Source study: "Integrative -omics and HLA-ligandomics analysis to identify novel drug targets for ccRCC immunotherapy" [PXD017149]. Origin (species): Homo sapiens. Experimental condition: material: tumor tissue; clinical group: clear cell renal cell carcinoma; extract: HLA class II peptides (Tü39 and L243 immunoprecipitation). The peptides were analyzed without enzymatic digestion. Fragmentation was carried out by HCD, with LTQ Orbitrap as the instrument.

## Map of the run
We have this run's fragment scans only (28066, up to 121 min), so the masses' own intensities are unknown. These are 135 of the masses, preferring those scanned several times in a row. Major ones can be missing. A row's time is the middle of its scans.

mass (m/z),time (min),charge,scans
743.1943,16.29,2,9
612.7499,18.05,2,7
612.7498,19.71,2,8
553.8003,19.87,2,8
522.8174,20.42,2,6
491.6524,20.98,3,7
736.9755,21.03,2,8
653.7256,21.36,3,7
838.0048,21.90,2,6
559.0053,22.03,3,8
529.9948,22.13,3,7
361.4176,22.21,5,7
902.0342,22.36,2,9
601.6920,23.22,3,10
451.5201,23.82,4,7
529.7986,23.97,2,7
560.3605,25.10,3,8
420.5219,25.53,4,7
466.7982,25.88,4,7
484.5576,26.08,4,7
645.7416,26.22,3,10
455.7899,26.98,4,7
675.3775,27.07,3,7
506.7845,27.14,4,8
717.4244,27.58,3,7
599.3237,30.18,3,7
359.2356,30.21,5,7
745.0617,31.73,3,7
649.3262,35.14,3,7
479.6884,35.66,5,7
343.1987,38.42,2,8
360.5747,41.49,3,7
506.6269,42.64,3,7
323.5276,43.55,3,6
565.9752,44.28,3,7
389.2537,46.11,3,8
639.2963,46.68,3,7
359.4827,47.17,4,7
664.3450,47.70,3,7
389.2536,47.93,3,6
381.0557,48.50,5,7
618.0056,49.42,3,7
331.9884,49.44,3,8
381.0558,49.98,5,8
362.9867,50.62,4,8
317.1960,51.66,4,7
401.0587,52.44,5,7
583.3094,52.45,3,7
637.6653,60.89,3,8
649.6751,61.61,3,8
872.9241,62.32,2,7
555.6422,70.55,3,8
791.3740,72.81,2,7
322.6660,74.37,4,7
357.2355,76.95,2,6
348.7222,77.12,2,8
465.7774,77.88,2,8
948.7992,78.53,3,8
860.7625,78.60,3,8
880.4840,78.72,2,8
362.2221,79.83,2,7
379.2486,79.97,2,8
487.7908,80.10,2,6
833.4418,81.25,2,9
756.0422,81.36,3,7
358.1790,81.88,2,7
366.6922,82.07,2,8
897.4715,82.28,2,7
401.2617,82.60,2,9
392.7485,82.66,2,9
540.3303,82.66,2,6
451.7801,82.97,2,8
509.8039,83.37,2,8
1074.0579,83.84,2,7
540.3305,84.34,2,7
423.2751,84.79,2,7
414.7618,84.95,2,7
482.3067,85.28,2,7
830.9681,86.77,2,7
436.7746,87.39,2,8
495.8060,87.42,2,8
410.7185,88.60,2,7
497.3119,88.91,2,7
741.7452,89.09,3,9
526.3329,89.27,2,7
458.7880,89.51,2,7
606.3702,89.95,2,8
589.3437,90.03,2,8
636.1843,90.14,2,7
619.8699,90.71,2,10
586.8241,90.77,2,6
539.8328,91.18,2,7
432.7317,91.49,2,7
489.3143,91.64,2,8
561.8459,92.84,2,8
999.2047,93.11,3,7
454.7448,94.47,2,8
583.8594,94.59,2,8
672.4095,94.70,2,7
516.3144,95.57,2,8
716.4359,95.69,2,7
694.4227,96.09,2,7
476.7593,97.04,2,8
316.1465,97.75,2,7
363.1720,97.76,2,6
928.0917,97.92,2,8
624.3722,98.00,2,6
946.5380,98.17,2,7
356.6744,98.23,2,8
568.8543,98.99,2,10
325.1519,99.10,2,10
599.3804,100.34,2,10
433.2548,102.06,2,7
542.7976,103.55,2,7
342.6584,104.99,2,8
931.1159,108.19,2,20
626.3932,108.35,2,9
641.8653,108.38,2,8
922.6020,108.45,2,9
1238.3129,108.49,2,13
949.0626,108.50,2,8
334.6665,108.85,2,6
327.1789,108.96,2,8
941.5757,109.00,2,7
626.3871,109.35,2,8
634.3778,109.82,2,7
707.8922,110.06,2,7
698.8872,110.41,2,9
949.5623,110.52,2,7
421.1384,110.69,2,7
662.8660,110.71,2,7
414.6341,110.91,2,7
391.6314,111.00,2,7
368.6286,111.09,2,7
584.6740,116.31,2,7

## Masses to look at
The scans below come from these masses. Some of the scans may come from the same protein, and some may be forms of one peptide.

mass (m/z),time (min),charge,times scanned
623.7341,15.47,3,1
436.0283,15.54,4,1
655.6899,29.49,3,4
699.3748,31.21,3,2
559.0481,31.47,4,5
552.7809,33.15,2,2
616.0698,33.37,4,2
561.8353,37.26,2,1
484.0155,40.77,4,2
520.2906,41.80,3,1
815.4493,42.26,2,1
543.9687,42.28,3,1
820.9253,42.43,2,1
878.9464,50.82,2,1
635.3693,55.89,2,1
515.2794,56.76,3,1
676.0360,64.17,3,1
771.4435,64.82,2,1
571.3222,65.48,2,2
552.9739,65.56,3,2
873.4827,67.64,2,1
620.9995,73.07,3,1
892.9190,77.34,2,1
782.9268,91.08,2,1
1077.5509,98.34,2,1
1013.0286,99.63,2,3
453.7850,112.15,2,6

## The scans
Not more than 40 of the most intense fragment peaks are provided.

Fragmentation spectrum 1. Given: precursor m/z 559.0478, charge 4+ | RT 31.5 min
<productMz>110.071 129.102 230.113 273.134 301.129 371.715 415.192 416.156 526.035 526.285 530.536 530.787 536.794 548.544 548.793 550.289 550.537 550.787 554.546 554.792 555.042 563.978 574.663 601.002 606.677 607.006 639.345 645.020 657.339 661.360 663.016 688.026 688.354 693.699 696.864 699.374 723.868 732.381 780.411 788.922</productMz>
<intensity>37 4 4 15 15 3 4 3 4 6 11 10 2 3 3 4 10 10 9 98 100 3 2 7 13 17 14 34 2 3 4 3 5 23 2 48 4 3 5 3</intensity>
Possible sequences:
1. HYDKILAHSRIRGRDQGPN 0.99
Fragment annotation: imm H 110.071, y2 230.113, a2 273.134, b2 301.129, y4 415.192, b3 416.156, y14^3+ 526.285, parent-H2O^4+ 554.546, parent-NH3^4+ 554.792, parent-NH3^4+ isotope 555.042, y15^3+ 563.978, y16^3+ 606.677, y16^3+ isotope 607.006, y17^3+ 645.020, b5 657.339, y12-NH3^2+ 688.354, y12^2+ 696.864, y18^3+ 699.374, y13-NH3^2+ 723.868, y13^2+ 732.381, y14-NH3^2+ 780.411, y14^2+ 788.922

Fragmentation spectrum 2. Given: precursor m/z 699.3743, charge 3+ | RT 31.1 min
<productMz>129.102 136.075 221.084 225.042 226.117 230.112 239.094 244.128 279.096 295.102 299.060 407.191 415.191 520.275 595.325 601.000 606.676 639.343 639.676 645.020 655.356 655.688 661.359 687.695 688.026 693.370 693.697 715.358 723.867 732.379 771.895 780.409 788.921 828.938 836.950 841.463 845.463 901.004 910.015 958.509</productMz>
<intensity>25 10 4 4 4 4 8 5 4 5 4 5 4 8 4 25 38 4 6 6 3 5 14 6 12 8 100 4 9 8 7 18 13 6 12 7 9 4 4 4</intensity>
Compared with scan 1, the neutral mass is about 137.06 Da lighter. The peaks in common include scan 1's y2, y4, y13^2+, y14^2+, y16^3+ and y17^3+. Moved by the same mass: scan 1's b3 to 279.096 (b2 here), b5 to 520.275 (b4 here).
Possible sequences:
1. YDKILAHSRIRGRDQGPN 0.90
Fragment annotation: imm Y 136.075, y2 230.112, int DK 244.128, b2 279.096, b3 407.191, y4 415.191, b4 520.275, y16^3+ 606.676, y17^3+ 645.020, parent-H2O^3+ 693.370, parent-NH3^3+ 693.697, y13-NH3^2+ 723.867, y13^2+ 732.379, y14-NH3^2+ 780.409, y14^2+ 788.921, y15-NH3^2+ 836.950, y15^2+ 845.463, y16-NH3^2+ 901.004, y17-NH3^2+ 958.509

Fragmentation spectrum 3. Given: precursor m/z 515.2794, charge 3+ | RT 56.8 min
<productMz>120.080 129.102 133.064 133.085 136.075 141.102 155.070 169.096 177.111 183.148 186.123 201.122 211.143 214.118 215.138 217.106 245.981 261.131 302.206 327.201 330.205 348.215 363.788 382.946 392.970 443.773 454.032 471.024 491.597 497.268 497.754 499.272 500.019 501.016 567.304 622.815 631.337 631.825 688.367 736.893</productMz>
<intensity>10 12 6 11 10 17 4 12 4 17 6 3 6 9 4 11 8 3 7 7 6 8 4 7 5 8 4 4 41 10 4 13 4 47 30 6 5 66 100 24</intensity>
Possible sequences:
1. APLEGARFALVRED 0.90
Fragment annotation: imm F 120.080, a2 141.102, b2 169.096, int PL-CO 183.148, int PL 211.143, y13^3+ 491.597, y10^2+ 567.304, y11-H2O^2+ 622.815, y5 631.337, y11^2+ 631.825, y12^2+ 688.367, y13^2+ 736.893

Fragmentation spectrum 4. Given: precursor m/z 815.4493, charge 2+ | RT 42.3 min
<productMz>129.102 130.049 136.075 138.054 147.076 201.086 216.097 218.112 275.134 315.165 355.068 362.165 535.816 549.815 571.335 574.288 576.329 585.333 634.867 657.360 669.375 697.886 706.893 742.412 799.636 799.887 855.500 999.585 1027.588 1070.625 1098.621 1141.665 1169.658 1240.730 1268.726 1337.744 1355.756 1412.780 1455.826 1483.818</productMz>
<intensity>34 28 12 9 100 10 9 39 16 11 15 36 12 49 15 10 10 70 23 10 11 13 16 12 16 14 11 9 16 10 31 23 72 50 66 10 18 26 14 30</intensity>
Possible sequences:
1. AEKGVRTLTAAAVSGAQ 0.99
Fragment annotation: y1-NH3 130.049, y1 147.076, b2 201.086, int SGA 216.097, y2 218.112, y3 275.134, int EKG 315.165, y4 362.165, b11^2+ 549.815, b12-H2O^2+ 576.329, b12^2+ 585.333, b13^2+ 634.867, b14-H2O^2+ 669.375, b15-H2O^2+ 697.886, b15^2+ 706.893, b7 742.412, b8 855.500, a10 999.585, b10 1027.588, a11 1070.625, b11 1098.621, a12 1141.665, b12 1169.658, a13 1240.730, b13 1268.726, b14-H2O 1337.744, b14 1355.756, b15 1412.780, a16 1455.826, b16 1483.818

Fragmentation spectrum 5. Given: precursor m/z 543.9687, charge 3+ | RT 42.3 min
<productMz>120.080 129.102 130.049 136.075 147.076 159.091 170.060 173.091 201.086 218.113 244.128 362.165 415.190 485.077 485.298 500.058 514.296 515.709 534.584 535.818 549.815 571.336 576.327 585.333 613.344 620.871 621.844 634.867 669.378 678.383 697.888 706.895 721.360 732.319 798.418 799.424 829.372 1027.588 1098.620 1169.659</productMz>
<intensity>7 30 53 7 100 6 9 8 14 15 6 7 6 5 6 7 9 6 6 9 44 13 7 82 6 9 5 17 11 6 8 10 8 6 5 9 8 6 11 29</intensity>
The same neutral mass as scan 4, in a different charge state and at about the same time. Shared peaks include that scan's b11^2+, b12, b12^2+, b13^2+, b15^2+, y1, y2 and y4.
Possible sequences:
1. AEKGVRTLTAAAVSGAQ 0.99
Fragment annotation: y1-NH3 130.049, y1 147.076, a2 173.091, b2 201.086, y2 218.113, int TAA 244.128, y4 362.165, b10^2+ 514.296, b11^2+ 549.815, b12-H2O^2+ 576.327, b12^2+ 585.333, b13^2+ 634.867, b14-H2O^2+ 669.378, b14^2+ 678.383, b15-H2O^2+ 697.888, b15^2+ 706.895, b10 1027.588, b11 1098.620, b12 1169.659

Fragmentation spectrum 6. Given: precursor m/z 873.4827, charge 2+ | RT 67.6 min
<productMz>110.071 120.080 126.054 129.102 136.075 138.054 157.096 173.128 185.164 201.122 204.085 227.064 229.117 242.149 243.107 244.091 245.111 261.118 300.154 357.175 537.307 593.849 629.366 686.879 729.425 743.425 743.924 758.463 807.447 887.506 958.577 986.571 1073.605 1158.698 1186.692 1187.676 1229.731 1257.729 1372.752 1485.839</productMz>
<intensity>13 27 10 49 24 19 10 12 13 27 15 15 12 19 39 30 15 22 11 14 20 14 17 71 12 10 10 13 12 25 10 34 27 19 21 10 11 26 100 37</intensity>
Possible sequences:
1. GLKGRVFEVSLADLQN 0.99
Fragment annotation: imm F 120.080, int SL-CO 173.128, int SL 201.122, int EV 229.117, int LQ 242.149, y2-H2O 243.107, y2-NH3 244.091, y2 261.118, int LAD 300.154, y3-NH3 357.175, b10^2+ 537.307, b11^2+ 593.849, b12^2+ 629.366, b13^2+ 686.879, b14^2+ 743.425, b14^2+ isotope 743.924, b7 758.463, b15^2+ 807.447, b8 887.506, a9 958.577, b9 986.571, b10 1073.605, a11 1158.698, b11 1186.692, a12 1229.731, b12 1257.729, b13 1372.752, b14 1485.839

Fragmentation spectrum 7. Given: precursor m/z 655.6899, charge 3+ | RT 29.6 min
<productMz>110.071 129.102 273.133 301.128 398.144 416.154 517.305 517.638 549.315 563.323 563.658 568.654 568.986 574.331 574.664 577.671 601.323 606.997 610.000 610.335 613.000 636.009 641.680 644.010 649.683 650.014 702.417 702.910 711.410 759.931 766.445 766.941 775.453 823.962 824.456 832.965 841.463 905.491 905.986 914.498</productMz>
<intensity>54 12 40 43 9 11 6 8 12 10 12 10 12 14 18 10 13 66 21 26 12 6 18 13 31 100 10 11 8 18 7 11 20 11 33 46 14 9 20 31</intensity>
Against scan 1, the neutral mass is about 268.11 Da lighter. Recurring here: scan 1's b2 and b3. Moved by the same mass, divided by the ion's charge: scan 1's y16^3+ to 517.305 (y13^3+ here), y18^3+ to 610.000 (y15^3+ here).
Possible sequences:
1. HYDKILAHSRIRGRDQ 0.90
Fragment annotation: imm H 110.071, a2 273.133, b2 301.128, b3-H2O 398.144, b3 416.154, y13^3+ 517.305, y13^3+ isotope 517.638, y15^3+ 610.000, y15^3+ isotope 610.335, parent-H2O^3+ 649.683, parent-NH3^3+ 650.014, y12^2+ 711.410, y13-H2O^2+ 766.445, y13-NH3^2+ 766.941, y13^2+ 775.453, y14-H2O^2+ 823.962, y14-NH3^2+ 824.456, y14^2+ 832.965, b7 841.463, y15-H2O^2+ 905.491, y15-NH3^2+ 905.986, y15^2+ 914.498

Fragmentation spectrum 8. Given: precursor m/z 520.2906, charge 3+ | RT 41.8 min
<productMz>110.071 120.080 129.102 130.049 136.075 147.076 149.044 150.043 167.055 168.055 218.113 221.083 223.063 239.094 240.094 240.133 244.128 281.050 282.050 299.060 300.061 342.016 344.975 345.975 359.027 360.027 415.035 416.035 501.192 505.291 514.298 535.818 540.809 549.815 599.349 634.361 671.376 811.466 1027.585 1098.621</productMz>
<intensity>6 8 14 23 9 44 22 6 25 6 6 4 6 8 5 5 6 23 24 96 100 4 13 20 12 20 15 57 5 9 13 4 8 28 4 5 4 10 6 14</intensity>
Relative to scan 4, the neutral mass is about 71.03 Da lighter. Recurring here: scan 4's y1 and y2. Shifted by that mass, divided by the ion's charge: scan 4's b7 to 671.376 (b6 here), b11 to 1027.585 (b10 here), b11^2+ to 514.298 (b10^2+ here), b12 to 1098.621 (b11 here), b12^2+ to 549.815 (b11^2+ here).
Possible sequences:
1. EKGVRTLTAAAVSGAQ 0.85
Fragment annotation: y1-NH3 130.049, y1 147.076, y2 218.113, b2-H2O 240.133, int TAA 244.128, b10-H2O^2+ 505.291, b10^2+ 514.298, b11-H2O^2+ 540.809, b11^2+ 549.815, b12^2+ 599.349, b6 671.376, b10 1027.585, b11 1098.621

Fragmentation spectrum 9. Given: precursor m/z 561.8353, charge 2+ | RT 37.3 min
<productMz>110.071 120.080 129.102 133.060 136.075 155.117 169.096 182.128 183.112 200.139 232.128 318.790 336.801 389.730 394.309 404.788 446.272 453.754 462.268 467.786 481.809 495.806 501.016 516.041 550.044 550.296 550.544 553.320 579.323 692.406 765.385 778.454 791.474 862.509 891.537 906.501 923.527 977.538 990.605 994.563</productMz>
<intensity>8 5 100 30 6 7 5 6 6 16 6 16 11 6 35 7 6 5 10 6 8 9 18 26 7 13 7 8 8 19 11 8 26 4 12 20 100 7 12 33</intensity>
Possible sequences:
1. KAPIRPDIVN 0.90
Fragment annotation: y1 133.060, int AP 169.096, b2-H2O 182.128, b2-NH3 183.112, b2 200.139, y2 232.128, b7^2+ 389.730, b8^2+ 446.272, y8-NH3^2+ 453.754, y8^2+ 462.268, b9^2+ 495.806, parent-NH3^2+ 553.320, int PIRPD 579.323, int PIRPDI 692.406, b7 778.454, b8 891.537, y8-NH3 906.501, y8 923.527, y9-NH3 977.538, b9 990.605, y9 994.563

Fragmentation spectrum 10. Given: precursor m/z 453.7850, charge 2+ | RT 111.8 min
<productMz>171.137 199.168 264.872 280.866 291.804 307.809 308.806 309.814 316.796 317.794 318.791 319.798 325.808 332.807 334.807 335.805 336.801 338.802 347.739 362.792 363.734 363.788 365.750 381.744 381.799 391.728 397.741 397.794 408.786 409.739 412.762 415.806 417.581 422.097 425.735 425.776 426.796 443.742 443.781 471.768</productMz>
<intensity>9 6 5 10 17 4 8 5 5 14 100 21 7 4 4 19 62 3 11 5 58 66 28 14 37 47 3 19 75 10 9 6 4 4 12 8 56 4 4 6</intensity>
Possible sequences: no peptide assigned

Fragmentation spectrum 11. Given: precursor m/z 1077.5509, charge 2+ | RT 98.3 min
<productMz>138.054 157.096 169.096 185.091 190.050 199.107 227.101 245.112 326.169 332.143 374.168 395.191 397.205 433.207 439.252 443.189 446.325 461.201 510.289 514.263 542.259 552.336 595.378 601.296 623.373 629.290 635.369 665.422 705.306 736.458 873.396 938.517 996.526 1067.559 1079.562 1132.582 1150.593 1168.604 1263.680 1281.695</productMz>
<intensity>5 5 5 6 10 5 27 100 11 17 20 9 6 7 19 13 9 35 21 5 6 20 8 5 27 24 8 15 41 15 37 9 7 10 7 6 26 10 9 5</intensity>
Possible sequences:
1. APVELILSDETLPAPEFSPE 0.99
Fragment annotation: int SP-CO 157.096, b2 169.096, int SP 185.091, y2-H2O 227.101, y2 245.112, int PVE 326.169, y3 332.143, int PEF 374.168, int PAPE 395.191, b4 397.205, int PVEL 439.252, y4-H2O 461.201, b5 510.289, int PAPEF 542.259, int PVELI 552.336, a6 595.378, b6 623.373, int PAPEFS 629.290, int PVELIL 665.422, y6 705.306, b7 736.458, y8 873.396, b9 938.517, b10 1067.559, b11-H2O 1150.593, b11 1168.604, b12-H2O 1263.680, b12 1281.695

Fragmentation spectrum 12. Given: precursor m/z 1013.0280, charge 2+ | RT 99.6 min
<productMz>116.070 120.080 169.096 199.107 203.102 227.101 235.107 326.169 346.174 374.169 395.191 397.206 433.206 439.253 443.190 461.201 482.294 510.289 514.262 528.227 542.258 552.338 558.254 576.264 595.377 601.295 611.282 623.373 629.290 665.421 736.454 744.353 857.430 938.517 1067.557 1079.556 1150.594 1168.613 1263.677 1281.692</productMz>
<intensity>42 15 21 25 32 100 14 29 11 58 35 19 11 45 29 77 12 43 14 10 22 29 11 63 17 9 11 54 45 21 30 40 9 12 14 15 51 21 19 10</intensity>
Against scan 11, this peptide measures about 129.05 Da lighter. The peaks in common include scan 11's b4, b5, b6, b7, b9, b10, b11 and b12. Moved by the same mass: scan 11's y2 to 116.070 (y1 here), y3 to 203.102 (y2 here), y6 to 576.264 (y5 here), y8 to 744.353 (y7 here).
Possible sequences:
1. APVELILSDETLPAPEFSP 0.99
Fragment annotation: y1 116.070, imm F 120.080, b2 169.096, int PE-CO 199.107, y2 203.102, int PE 227.101, int FS 235.107, int PVE 326.169, int PEF 374.169, int PAPE 395.191, b4 397.206, int PVEL 439.253, y4-H2O 461.201, a5 482.294, b5 510.289, int PAPEF 542.258, int PVELI 552.338, y5-H2O 558.254, y5 576.264, a6 595.377, b6 623.373, y6-H2O 629.290, int PVELIL 665.421, b7 736.454, y7 744.353, y8 857.430, b9 938.517, b10 1067.557, b11-H2O 1150.594, b11 1168.613, b12-H2O 1263.677, b12 1281.692

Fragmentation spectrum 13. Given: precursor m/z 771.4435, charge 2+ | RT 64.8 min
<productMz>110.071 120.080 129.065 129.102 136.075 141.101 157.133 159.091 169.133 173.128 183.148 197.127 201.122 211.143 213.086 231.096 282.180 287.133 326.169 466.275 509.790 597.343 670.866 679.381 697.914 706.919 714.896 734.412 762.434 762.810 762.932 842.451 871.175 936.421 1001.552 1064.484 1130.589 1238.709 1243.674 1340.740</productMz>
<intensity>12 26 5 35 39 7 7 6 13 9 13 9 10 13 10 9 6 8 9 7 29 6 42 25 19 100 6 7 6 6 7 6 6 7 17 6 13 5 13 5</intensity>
Possible sequences:
1. LAPLEGARFALVRE 0.99
Fragment annotation: imm F 120.080, int GA 129.065, a2 157.133, int PL-CO 183.148, int PL 211.143, b3 282.180, y2-NH3 287.133, y9^2+ 509.790, y12-NH3^2+ 670.866, y12^2+ 679.381, b13^2+ 697.914, y13^2+ 714.896, y6 734.412, parent-H2O^2+ 762.434, parent-NH3^2+ 762.932, y9-NH3 1001.552, y10-NH3 1130.589, b12 1238.709, y11-NH3 1243.674, y12-NH3 1340.740

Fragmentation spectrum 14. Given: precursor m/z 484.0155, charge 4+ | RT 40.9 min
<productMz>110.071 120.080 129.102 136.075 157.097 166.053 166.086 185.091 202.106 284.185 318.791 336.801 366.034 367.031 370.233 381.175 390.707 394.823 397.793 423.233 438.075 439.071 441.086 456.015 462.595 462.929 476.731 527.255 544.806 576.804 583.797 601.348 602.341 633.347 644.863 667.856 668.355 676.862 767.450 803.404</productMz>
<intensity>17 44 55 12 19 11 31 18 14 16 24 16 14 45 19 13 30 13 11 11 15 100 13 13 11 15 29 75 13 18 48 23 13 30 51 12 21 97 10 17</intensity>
Possible sequences:
1. IKHQFLLTGDTQGRYR 0.90
Fragment annotation: imm H 110.071, imm F 120.080, imm Y 136.075, y6^2+ 390.707, y8^2+ 476.731, y9^2+ 527.255, y10^2+ 583.797, b6 767.450

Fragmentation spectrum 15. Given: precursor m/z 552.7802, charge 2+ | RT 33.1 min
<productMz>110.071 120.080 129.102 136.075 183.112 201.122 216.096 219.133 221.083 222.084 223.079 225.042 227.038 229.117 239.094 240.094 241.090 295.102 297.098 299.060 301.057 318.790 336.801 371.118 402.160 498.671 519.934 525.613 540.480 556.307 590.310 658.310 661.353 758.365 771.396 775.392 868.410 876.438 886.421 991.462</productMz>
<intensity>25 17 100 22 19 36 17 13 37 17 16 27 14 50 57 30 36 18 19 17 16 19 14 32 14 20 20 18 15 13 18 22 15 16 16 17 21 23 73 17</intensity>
Possible sequences:
1. LDTNADKQLS 0.99
Fragment annotation: a2 201.122, y2 219.133, b2 229.117, int DTNA 402.160, y5 590.310, y6 661.353, b7 758.365, y7 775.392, b8-H2O 868.410, y8 876.438, b8 886.421, y9 991.462

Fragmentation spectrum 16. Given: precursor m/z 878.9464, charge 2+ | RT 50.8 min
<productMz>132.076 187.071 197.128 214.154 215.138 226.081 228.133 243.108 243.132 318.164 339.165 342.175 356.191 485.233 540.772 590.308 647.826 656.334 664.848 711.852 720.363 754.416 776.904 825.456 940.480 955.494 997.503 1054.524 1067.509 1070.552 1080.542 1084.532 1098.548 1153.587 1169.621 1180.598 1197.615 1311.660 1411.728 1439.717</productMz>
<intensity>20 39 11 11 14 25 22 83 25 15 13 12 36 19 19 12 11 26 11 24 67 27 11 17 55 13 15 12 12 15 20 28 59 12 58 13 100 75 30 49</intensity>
Possible sequences:
1. LNQELRADGTVNQIEG 0.99
Fragment annotation: y2-H2O 187.071, int EL-CO 215.138, b2 228.133, int NQ 243.108, int EL 243.132, y3 318.164, b3-NH3 339.165, int VNQ 342.175, b3 356.191, b4 485.233, b10-H2O^2+ 540.772, b11-H2O^2+ 590.308, b12-NH3^2+ 647.826, b12^2+ 656.334, b13-NH3^2+ 711.852, b13^2+ 720.363, b6 754.416, b14^2+ 776.904, b7 825.456, b8 940.480, b9 997.503, a10 1070.552, b10-H2O 1080.542, b10 1098.548, a11 1169.621, b11-NH3 1180.598, b11 1197.615, b12 1311.660, a13 1411.728, b13 1439.717

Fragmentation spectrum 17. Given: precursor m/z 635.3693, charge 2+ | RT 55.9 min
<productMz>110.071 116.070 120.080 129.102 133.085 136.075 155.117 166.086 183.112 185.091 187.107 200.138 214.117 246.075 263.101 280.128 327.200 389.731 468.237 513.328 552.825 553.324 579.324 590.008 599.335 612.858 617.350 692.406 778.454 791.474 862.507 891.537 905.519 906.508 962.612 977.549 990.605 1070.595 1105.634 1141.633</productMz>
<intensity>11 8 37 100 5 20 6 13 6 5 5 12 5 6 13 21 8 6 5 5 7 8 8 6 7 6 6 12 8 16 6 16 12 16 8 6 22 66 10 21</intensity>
Relative to scan 9, the neutral mass is about 147.07 Da heavier. Shared peaks include scan 9's b2, b7, b7^2+, b8 and b9. Moved by the same mass: scan 9's y1 to 280.128 (y2 here), y8 to 1070.595 (y9 here), y9 to 1141.633 (y10 here).
Possible sequences:
1. KAPIRPDIVNF 0.98
Fragment annotation: imm F 120.080, y1 166.086, b2-NH3 183.112, b2 200.138, int VN 214.117, y2-NH3 263.101, y2 280.128, int IVN 327.200, b7^2+ 389.731, b10^2+ 552.825, b10^2+ isotope 553.324, int PIRPD 579.324, int PIRPDI 692.406, b7 778.454, b8 891.537, a9 962.612, b9 990.605, y9 1070.595, y10 1141.633

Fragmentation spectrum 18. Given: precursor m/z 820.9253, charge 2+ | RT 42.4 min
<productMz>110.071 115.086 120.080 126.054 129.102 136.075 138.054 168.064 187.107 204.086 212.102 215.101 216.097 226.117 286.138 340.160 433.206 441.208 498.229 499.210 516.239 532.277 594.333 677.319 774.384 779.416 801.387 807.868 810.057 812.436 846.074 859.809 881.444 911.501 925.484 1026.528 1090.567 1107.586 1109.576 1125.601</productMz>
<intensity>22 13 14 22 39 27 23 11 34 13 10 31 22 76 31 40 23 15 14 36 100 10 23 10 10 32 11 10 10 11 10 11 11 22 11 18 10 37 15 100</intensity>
Possible sequences:
1. DVAFVKHQTVPQNTG 0.99
Fragment annotation: imm H 110.071, imm F 120.080, a2 187.107, b2 215.101, int NT 216.097, int PQ 226.117, b3 286.138, int PQN 340.160, b4 433.206, int PQNT 441.208, y5-H2O 498.229, y5-NH3 499.210, y5 516.239, b5 532.277, b7-H2O 779.416, b8 925.484, b9 1026.528, b10-H2O 1107.586, b10 1125.601

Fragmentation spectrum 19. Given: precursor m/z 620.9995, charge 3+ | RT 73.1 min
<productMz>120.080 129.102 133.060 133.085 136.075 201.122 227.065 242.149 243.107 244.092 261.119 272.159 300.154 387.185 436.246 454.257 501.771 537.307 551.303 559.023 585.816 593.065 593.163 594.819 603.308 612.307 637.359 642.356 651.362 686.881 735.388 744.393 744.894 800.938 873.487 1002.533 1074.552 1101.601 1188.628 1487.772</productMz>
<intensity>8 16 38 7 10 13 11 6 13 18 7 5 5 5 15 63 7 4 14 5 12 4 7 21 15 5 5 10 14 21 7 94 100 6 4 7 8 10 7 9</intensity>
Against scan 6, this peptide measures about 115.03 Da heavier. Recurring here: scan 6's y2. Moved by the same mass, divided by the ion's charge: that scan's b7 to 873.487 (b8 here), b8 to 1002.533 (b9 here), b9 to 1101.601 (b10 here), b10 to 1188.628 (b11 here), b10^2+ to 594.819 (b11^2+ here).
Possible sequences:
1. DGLKGRVFEVSLADLQN 0.99
Fragment annotation: imm F 120.080, y1 133.060, int SL 201.122, int LQ 242.149, y2-H2O 243.107, y2-NH3 244.092, y2 261.119, int SLA 272.159, int LAD 300.154, int SLAD 387.185, b9^2+ 501.771, b10^2+ 551.303, b11-H2O^2+ 585.816, b11^2+ 594.819, b12-H2O^2+ 642.356, b12^2+ 651.362, b13^2+ 686.881, b14-H2O^2+ 735.388, b14^2+ 744.393, b14^2+ isotope 744.894, b15^2+ 800.938, b8 873.487, b9 1002.533, b10 1101.601, b11 1188.628, b14 1487.772

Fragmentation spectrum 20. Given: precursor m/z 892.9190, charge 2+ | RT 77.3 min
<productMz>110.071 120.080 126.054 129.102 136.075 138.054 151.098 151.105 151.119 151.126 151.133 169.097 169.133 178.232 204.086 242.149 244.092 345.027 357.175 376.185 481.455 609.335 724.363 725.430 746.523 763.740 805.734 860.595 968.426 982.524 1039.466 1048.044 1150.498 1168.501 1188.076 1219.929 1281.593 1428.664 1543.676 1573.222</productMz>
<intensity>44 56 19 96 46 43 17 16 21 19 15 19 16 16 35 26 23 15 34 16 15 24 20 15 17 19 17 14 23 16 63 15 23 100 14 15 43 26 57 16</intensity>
Possible sequences:
1. IQDFIEAEDDLSSFR 0.99
Fragment annotation: imm F 120.080, b2 242.149, int QD 244.092, b3 357.175, int DFI 376.185, y5 609.335, y6 724.363, y8 968.426, y9 1039.466, y10-H2O 1150.498, y10 1168.501, y11 1281.593, y12 1428.664, y13 1543.676

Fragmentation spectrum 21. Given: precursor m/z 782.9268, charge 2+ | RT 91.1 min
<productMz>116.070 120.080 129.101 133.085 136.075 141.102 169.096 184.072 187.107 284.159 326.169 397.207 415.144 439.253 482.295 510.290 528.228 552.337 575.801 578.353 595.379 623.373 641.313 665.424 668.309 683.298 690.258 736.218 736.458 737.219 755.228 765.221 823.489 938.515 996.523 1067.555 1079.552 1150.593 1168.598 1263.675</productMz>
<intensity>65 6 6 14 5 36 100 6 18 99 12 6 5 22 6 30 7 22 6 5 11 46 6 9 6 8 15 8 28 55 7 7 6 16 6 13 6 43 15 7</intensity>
Relative to scan 12, this peptide measures about 460.20 Da lighter. Recurring here: that scan's b4, b5, b6, b7, b9, b10, b11 and y1. Moved by the same mass: that scan's y7 to 284.159 (y3 here).
Possible sequences:
1. APVELILSDETLPAP 0.99
Fragment annotation: y1 116.070, a2 141.102, b2 169.096, y2 187.107, y3 284.159, int PVE 326.169, b4 397.207, int PVEL 439.253, a5 482.295, b5 510.290, int PVELI 552.337, a6 595.379, b6 623.373, int PVELIL 665.424, b7 736.458, b8 823.489, b9 938.515, b10 1067.555, b11-H2O 1150.593, b11 1168.598, b12-H2O 1263.675

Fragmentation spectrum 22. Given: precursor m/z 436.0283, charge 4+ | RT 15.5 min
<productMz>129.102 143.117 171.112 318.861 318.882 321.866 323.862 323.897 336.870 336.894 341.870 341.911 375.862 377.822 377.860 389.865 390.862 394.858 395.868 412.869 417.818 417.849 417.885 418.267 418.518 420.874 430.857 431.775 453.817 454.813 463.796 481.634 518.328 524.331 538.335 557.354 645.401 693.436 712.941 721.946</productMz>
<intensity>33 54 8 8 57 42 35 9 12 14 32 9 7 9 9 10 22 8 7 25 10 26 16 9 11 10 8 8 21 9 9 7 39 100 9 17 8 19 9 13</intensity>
Possible sequences:
1. AVGKNKRLTKGGKKGAK 0.90
Fragment annotation: y1-H2O 129.102, a2 143.117, b2 171.112, y16^4+ 418.267, y16^4+ isotope 418.518, parent-NH3^4+ 431.775, y15^3+ 524.331, y16^3+ 557.354, y7 645.401, y13^2+ 693.436

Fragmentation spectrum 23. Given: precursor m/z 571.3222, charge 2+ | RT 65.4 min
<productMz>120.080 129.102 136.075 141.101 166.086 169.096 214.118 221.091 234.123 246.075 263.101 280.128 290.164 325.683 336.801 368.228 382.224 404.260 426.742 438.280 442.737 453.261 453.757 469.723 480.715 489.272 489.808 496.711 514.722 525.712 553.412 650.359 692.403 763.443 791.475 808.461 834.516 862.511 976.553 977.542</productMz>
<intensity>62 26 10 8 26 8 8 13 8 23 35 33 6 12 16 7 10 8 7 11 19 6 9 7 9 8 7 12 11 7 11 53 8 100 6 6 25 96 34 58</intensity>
Against scan 17, the neutral mass is about 128.09 Da lighter. Recurring here: that scan's y1 and y2. Shifted by that mass, divided by the ion's charge: that scan's b7 to 650.359 (b6 here), b7^2+ to 325.683 (b6^2+ here), b8 to 763.443 (b7 here), b9 to 862.511 (b8 here).
Possible sequences:
1. APIRPDIVNF 0.99
Fragment annotation: imm F 120.080, a2 141.101, y1 166.086, b2 169.096, int VN 214.118, y2-NH3 263.101, y2 280.128, b6^2+ 325.683, b7^2+ 382.224, b4 438.280, b6 650.359, int PIRPDI 692.403, b7 763.443, a8 834.516, b8 862.511, b9 976.553

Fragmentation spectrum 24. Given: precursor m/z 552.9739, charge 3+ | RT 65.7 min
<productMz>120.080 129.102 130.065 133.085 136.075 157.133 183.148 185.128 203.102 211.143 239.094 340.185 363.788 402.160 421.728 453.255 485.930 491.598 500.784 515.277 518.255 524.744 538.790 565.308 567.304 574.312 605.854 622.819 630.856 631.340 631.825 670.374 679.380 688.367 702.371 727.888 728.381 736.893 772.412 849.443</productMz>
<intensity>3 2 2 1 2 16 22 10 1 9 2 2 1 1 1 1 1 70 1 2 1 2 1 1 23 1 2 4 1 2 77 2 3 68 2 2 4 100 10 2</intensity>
Compared with scan 3, the neutral mass is about 113.08 Da heavier. Recurring here: that scan's y5, y10^2+, y11^2+, y12^2+, y13^2+ and y13^3+.
Possible sequences:
1. LAPLEGARFALVRED 0.99
Fragment annotation: imm F 120.080, a2 157.133, int PL-CO 183.148, b2 185.128, int PL 211.143, int PLE 340.185, y3-NH3 402.160, y13^3+ 491.598, y14^3+ 515.277, y4 518.255, y9^2+ 538.790, y10^2+ 567.304, y11-H2O^2+ 622.819, y5 631.340, y11^2+ 631.825, y12^2+ 688.367, y6 702.371, y13-H2O^2+ 727.888, y13-NH3^2+ 728.381, y13^2+ 736.893, y14^2+ 772.412, y7 849.443

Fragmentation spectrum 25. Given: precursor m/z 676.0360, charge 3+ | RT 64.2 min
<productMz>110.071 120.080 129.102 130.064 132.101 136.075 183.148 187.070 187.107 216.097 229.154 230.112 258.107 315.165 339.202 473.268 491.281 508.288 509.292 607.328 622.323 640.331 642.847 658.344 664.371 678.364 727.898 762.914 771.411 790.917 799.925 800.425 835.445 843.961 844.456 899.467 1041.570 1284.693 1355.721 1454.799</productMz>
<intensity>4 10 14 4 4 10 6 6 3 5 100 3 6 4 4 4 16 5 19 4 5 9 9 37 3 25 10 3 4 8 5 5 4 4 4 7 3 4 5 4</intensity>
Possible sequences:
1. DAAEKGVRTLTAAAVSGAQPI 0.99
Fragment annotation: y1 132.101, b2 187.070, int VS 187.107, int SGA 216.097, y2 229.154, a3 230.112, b3 258.107, int EKG 315.165, y3-H2O 339.202, b12^2+ 607.328, b13^2+ 642.847, b14^2+ 678.364, b15^2+ 727.898, b16^2+ 771.411, b17-H2O^2+ 790.917, b17^2+ 799.925, b17^2+ isotope 800.425, b18^2+ 835.445, b19^2+ 899.467, b10 1041.570, b13 1284.693, b14 1355.721, b15 1454.799

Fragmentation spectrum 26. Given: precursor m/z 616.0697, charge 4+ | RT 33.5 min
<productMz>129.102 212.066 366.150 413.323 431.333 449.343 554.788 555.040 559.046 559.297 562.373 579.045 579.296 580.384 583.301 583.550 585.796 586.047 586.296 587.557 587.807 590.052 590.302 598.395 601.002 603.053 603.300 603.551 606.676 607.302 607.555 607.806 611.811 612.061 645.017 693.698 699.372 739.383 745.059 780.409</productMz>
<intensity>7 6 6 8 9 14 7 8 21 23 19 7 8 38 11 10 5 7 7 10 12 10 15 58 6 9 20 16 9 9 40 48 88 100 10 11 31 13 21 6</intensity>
Against scan 1, the neutral mass is about 228.09 Da heavier. Recurring here: that scan's y16^3+, y17^3+ and y18^3+.
Possible sequences:
1. NNHYDKILAHSRIRGRDQGPN 0.60
Fragment annotation: b2-NH3 212.066, b3 366.150, y19^4+ 559.046, y19^4+ isotope 559.297, y20^4+ 587.557, y20^4+ isotope 587.807, y16^3+ 606.676, parent-NH3^4+ 611.811, parent-NH3^4+ isotope 612.061, y17^3+ 645.017, y18^3+ 699.372, y19^3+ 745.059, y14-NH3^2+ 780.409

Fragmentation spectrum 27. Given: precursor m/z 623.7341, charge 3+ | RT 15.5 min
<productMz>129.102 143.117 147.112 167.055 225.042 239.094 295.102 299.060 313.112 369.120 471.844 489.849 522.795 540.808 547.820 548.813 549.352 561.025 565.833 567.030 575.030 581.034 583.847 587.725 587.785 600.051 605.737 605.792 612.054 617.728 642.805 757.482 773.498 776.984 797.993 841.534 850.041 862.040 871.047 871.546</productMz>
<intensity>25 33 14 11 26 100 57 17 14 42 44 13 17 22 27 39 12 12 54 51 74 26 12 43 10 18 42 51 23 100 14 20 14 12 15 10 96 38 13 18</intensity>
Compared with scan 22, the neutral mass is about 128.10 Da heavier. Moved by the same mass, divided by the ion's charge: scan 22's y7 to 773.498 (y8 here), y13^2+ to 757.482 (y14^2+ here), y15^3+ to 567.030 (y16^3+ here), y16^3+ to 600.051 (y17^3+ here).
Possible sequences:
1. AVGKNKRLTKGGKKGAKK 0.90
Fragment annotation: y1-H2O 129.102, a2 143.117, y1 147.112, y16^3+ 567.030, y17^3+ 600.051, parent-H2O^3+ 617.728, y14^2+ 757.482, y8 773.498, b16^2+ 797.993, y16-NH3^2+ 841.534, y16^2+ 850.041, b17^2+ 862.040

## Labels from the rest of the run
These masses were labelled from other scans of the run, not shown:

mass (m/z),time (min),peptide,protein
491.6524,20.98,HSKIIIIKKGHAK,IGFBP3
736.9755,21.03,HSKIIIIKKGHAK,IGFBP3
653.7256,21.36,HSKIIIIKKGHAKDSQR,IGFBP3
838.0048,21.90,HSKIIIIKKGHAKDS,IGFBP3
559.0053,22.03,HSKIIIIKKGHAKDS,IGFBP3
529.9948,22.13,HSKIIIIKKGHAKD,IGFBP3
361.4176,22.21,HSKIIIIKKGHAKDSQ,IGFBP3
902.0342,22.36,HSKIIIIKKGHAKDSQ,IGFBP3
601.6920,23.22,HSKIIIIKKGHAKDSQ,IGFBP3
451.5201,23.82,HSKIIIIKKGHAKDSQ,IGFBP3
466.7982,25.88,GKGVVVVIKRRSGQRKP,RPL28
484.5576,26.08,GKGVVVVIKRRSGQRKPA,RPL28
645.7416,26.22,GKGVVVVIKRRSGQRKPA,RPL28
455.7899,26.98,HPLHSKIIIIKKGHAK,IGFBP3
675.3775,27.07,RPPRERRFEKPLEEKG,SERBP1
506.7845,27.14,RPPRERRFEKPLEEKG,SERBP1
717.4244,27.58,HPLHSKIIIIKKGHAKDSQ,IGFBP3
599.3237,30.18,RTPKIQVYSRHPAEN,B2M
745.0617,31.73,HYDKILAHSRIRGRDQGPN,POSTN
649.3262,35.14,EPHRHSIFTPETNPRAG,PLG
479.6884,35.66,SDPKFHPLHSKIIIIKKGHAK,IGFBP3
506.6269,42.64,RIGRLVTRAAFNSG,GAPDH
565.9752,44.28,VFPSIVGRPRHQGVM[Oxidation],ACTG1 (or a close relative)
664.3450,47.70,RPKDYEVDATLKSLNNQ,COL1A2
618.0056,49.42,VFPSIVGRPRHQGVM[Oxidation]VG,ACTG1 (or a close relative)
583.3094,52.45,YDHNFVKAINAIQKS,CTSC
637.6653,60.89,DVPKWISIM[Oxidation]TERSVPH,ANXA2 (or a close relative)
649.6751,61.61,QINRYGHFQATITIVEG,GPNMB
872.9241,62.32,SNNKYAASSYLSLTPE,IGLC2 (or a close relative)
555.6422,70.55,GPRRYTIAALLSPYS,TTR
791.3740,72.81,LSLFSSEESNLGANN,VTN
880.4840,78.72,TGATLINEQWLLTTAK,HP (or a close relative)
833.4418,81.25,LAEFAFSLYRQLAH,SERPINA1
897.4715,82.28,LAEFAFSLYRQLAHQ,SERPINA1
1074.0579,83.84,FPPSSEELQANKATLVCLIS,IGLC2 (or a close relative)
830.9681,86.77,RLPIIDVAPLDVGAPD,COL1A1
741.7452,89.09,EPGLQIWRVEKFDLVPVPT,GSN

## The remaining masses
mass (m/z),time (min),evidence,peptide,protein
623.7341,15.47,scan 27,AVGKNKRLTKGGKKGAKK,RPS3A
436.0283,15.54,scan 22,AVGKNKRLTKGGKKGAK,RPS3A
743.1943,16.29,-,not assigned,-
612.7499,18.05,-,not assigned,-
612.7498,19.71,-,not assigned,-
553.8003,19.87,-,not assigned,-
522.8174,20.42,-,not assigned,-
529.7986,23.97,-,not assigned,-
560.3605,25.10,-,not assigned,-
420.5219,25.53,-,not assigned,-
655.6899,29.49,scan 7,HYDKILAHSRIRGRDQ,POSTN
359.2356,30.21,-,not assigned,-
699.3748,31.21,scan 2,YDKILAHSRIRGRDQGPN,POSTN
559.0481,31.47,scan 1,HYDKILAHSRIRGRDQGPN,POSTN
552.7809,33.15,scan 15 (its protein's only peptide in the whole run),LDTNADKQLS,S100A9 (rests on one peptide)
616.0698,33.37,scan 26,NNHYDKILAHSRIRGRDQGPN (uncertain),"POSTN, if the peptide is right"
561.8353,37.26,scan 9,KAPIRPDIVN,RPL4
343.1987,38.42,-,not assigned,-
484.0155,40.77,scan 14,IKHQFLLTGDTQGRYR,A1BG
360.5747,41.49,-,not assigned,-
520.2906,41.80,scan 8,EKGVRTLTAAAVSGAQ,PLIN3
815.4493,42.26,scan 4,AEKGVRTLTAAAVSGAQ,PLIN3
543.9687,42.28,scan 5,AEKGVRTLTAAAVSGAQ,PLIN3
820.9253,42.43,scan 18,DVAFVKHQTVPQNTG,TF
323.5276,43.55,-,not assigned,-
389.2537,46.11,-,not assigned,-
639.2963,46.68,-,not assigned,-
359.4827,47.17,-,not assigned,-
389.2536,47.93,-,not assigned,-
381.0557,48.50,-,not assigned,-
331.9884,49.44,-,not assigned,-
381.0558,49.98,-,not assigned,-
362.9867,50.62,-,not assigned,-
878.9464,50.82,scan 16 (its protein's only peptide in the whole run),LNQELRADGTVNQIEG,APOD (rests on one peptide)
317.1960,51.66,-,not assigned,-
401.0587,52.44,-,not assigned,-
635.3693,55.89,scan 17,KAPIRPDIVNF,RPL4
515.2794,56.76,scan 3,APLEGARFALVRED,A1BG
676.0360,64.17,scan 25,DAAEKGVRTLTAAAVSGAQPI,PLIN3
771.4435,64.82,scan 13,LAPLEGARFALVRE,A1BG
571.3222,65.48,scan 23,APIRPDIVNF,RPL4
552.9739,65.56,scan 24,LAPLEGARFALVRED,A1BG
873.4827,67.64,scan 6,GLKGRVFEVSLADLQN,RPS3A
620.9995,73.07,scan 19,DGLKGRVFEVSLADLQN,RPS3A
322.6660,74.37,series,"likely an ethoxylated polymer, in a series 44.026 Da apart in neutral mass",-
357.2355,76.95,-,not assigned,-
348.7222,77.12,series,"likely an ethoxylated polymer, in a series 44.026 Da apart in neutral mass",-
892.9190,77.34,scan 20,IQDFIEAEDDLSSFR,POSTN
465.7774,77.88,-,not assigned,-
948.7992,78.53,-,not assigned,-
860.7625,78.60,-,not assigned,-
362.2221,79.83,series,"likely an ethoxylated polymer, in a series 44.026 Da apart in neutral mass",-
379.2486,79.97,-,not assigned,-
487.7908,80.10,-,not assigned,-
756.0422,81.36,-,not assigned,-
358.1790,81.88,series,"likely an ethoxylated polymer, in a series 44.026 Da apart in neutral mass",-
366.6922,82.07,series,"likely an ethoxylated polymer, in a series 44.026 Da apart in neutral mass",-
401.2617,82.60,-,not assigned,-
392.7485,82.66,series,"likely an ethoxylated polymer, in a series 44.026 Da apart in neutral mass",-
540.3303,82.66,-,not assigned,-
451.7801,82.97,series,"likely an ethoxylated polymer, in a series 44.026 Da apart in neutral mass",-
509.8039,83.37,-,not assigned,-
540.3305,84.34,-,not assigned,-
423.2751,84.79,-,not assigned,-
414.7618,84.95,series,"likely an ethoxylated polymer, in a series 44.026 Da apart in neutral mass",-
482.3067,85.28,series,"likely an ethoxylated polymer, in a series 44.026 Da apart in neutral mass",-
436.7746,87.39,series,"likely an ethoxylated polymer, in a series 44.026 Da apart in neutral mass",-
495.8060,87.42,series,"likely an ethoxylated polymer, in a series 44.026 Da apart in neutral mass",-
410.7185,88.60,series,"likely an ethoxylated polymer, in a series 44.026 Da apart in neutral mass",-
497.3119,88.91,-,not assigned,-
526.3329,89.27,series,"likely an ethoxylated polymer, in a series 44.026 Da apart in neutral mass",-
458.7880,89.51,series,"likely an ethoxylated polymer, in a series 44.026 Da apart in neutral mass",-
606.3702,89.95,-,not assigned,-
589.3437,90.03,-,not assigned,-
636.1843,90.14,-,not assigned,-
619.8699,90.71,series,"likely an ethoxylated polymer, in a series 44.026 Da apart in neutral mass",-
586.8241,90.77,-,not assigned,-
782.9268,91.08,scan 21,APVELILSDETLPAP,A1BG
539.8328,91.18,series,"likely an ethoxylated polymer, in a series 44.026 Da apart in neutral mass",-
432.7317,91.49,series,"likely an ethoxylated polymer, in a series 44.026 Da apart in neutral mass",-
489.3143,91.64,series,"likely an ethoxylated polymer, in a series 44.026 Da apart in neutral mass",-
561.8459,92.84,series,"likely an ethoxylated polymer, in a series 44.026 Da apart in neutral mass",-
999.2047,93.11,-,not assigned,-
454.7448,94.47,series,"likely an ethoxylated polymer, in a series 44.026 Da apart in neutral mass",-
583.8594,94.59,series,"likely an ethoxylated polymer, in a series 44.026 Da apart in neutral mass",-
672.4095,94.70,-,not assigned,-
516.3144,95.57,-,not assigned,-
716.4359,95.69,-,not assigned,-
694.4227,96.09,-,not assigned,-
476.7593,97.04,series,"likely an ethoxylated polymer, in a series 44.026 Da apart in neutral mass",-
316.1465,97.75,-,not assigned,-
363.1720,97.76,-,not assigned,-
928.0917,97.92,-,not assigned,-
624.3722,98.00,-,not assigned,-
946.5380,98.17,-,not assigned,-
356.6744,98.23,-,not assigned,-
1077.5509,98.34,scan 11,APVELILSDETLPAPEFSPE,A1BG
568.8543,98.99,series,"likely an ethoxylated polymer, in a series 44.026 Da apart in neutral mass",-
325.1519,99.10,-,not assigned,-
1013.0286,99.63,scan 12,APVELILSDETLPAPEFSP,A1BG
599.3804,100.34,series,"likely an ethoxylated polymer, in a series 44.026 Da apart in neutral mass",-
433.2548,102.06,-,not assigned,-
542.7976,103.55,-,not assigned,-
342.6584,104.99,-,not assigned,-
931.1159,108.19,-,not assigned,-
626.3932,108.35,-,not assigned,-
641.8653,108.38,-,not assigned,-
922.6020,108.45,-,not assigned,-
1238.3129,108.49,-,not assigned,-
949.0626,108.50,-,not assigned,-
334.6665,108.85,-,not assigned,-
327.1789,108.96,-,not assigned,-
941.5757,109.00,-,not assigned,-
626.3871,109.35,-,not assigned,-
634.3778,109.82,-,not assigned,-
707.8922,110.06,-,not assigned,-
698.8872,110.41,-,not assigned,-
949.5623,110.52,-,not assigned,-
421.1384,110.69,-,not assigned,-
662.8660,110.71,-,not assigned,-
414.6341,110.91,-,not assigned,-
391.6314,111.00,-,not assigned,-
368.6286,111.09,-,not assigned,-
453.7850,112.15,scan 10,not assigned,-
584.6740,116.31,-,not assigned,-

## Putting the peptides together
- Scans 1, 2, 7 and 20: 4 peptides of Periostin (POSTN, Q15063). These scans cover residues 24-42 and 237-251 of its 836 residues. Scan 26 may belong here too.
- Scans 3, 11, 12, 13, 14, 21 and 24: 7 peptides of Alpha-1B-glycoprotein (A1BG, P04217). These scans cover residues 77-92, 295-314 and 326-340 of its 495 residues.
- Scans 4, 5, 8 and 25: 3 peptides of Perilipin-3 (PLIN3, O60664). These scans cover residues 61-81 of its 434 residues.
- Scans 6, 19, 22 and 27: 4 peptides of Small ribosomal subunit protein eS1 (RPS3A, P61247). These scans cover residues 2-19 and 60-76 of its 264 residues.
- Scans 9, 17 and 23: 3 peptides of Large ribosomal subunit protein uL4 (RPL4, P36578). These scans cover residues 29-39 of its 427 residues.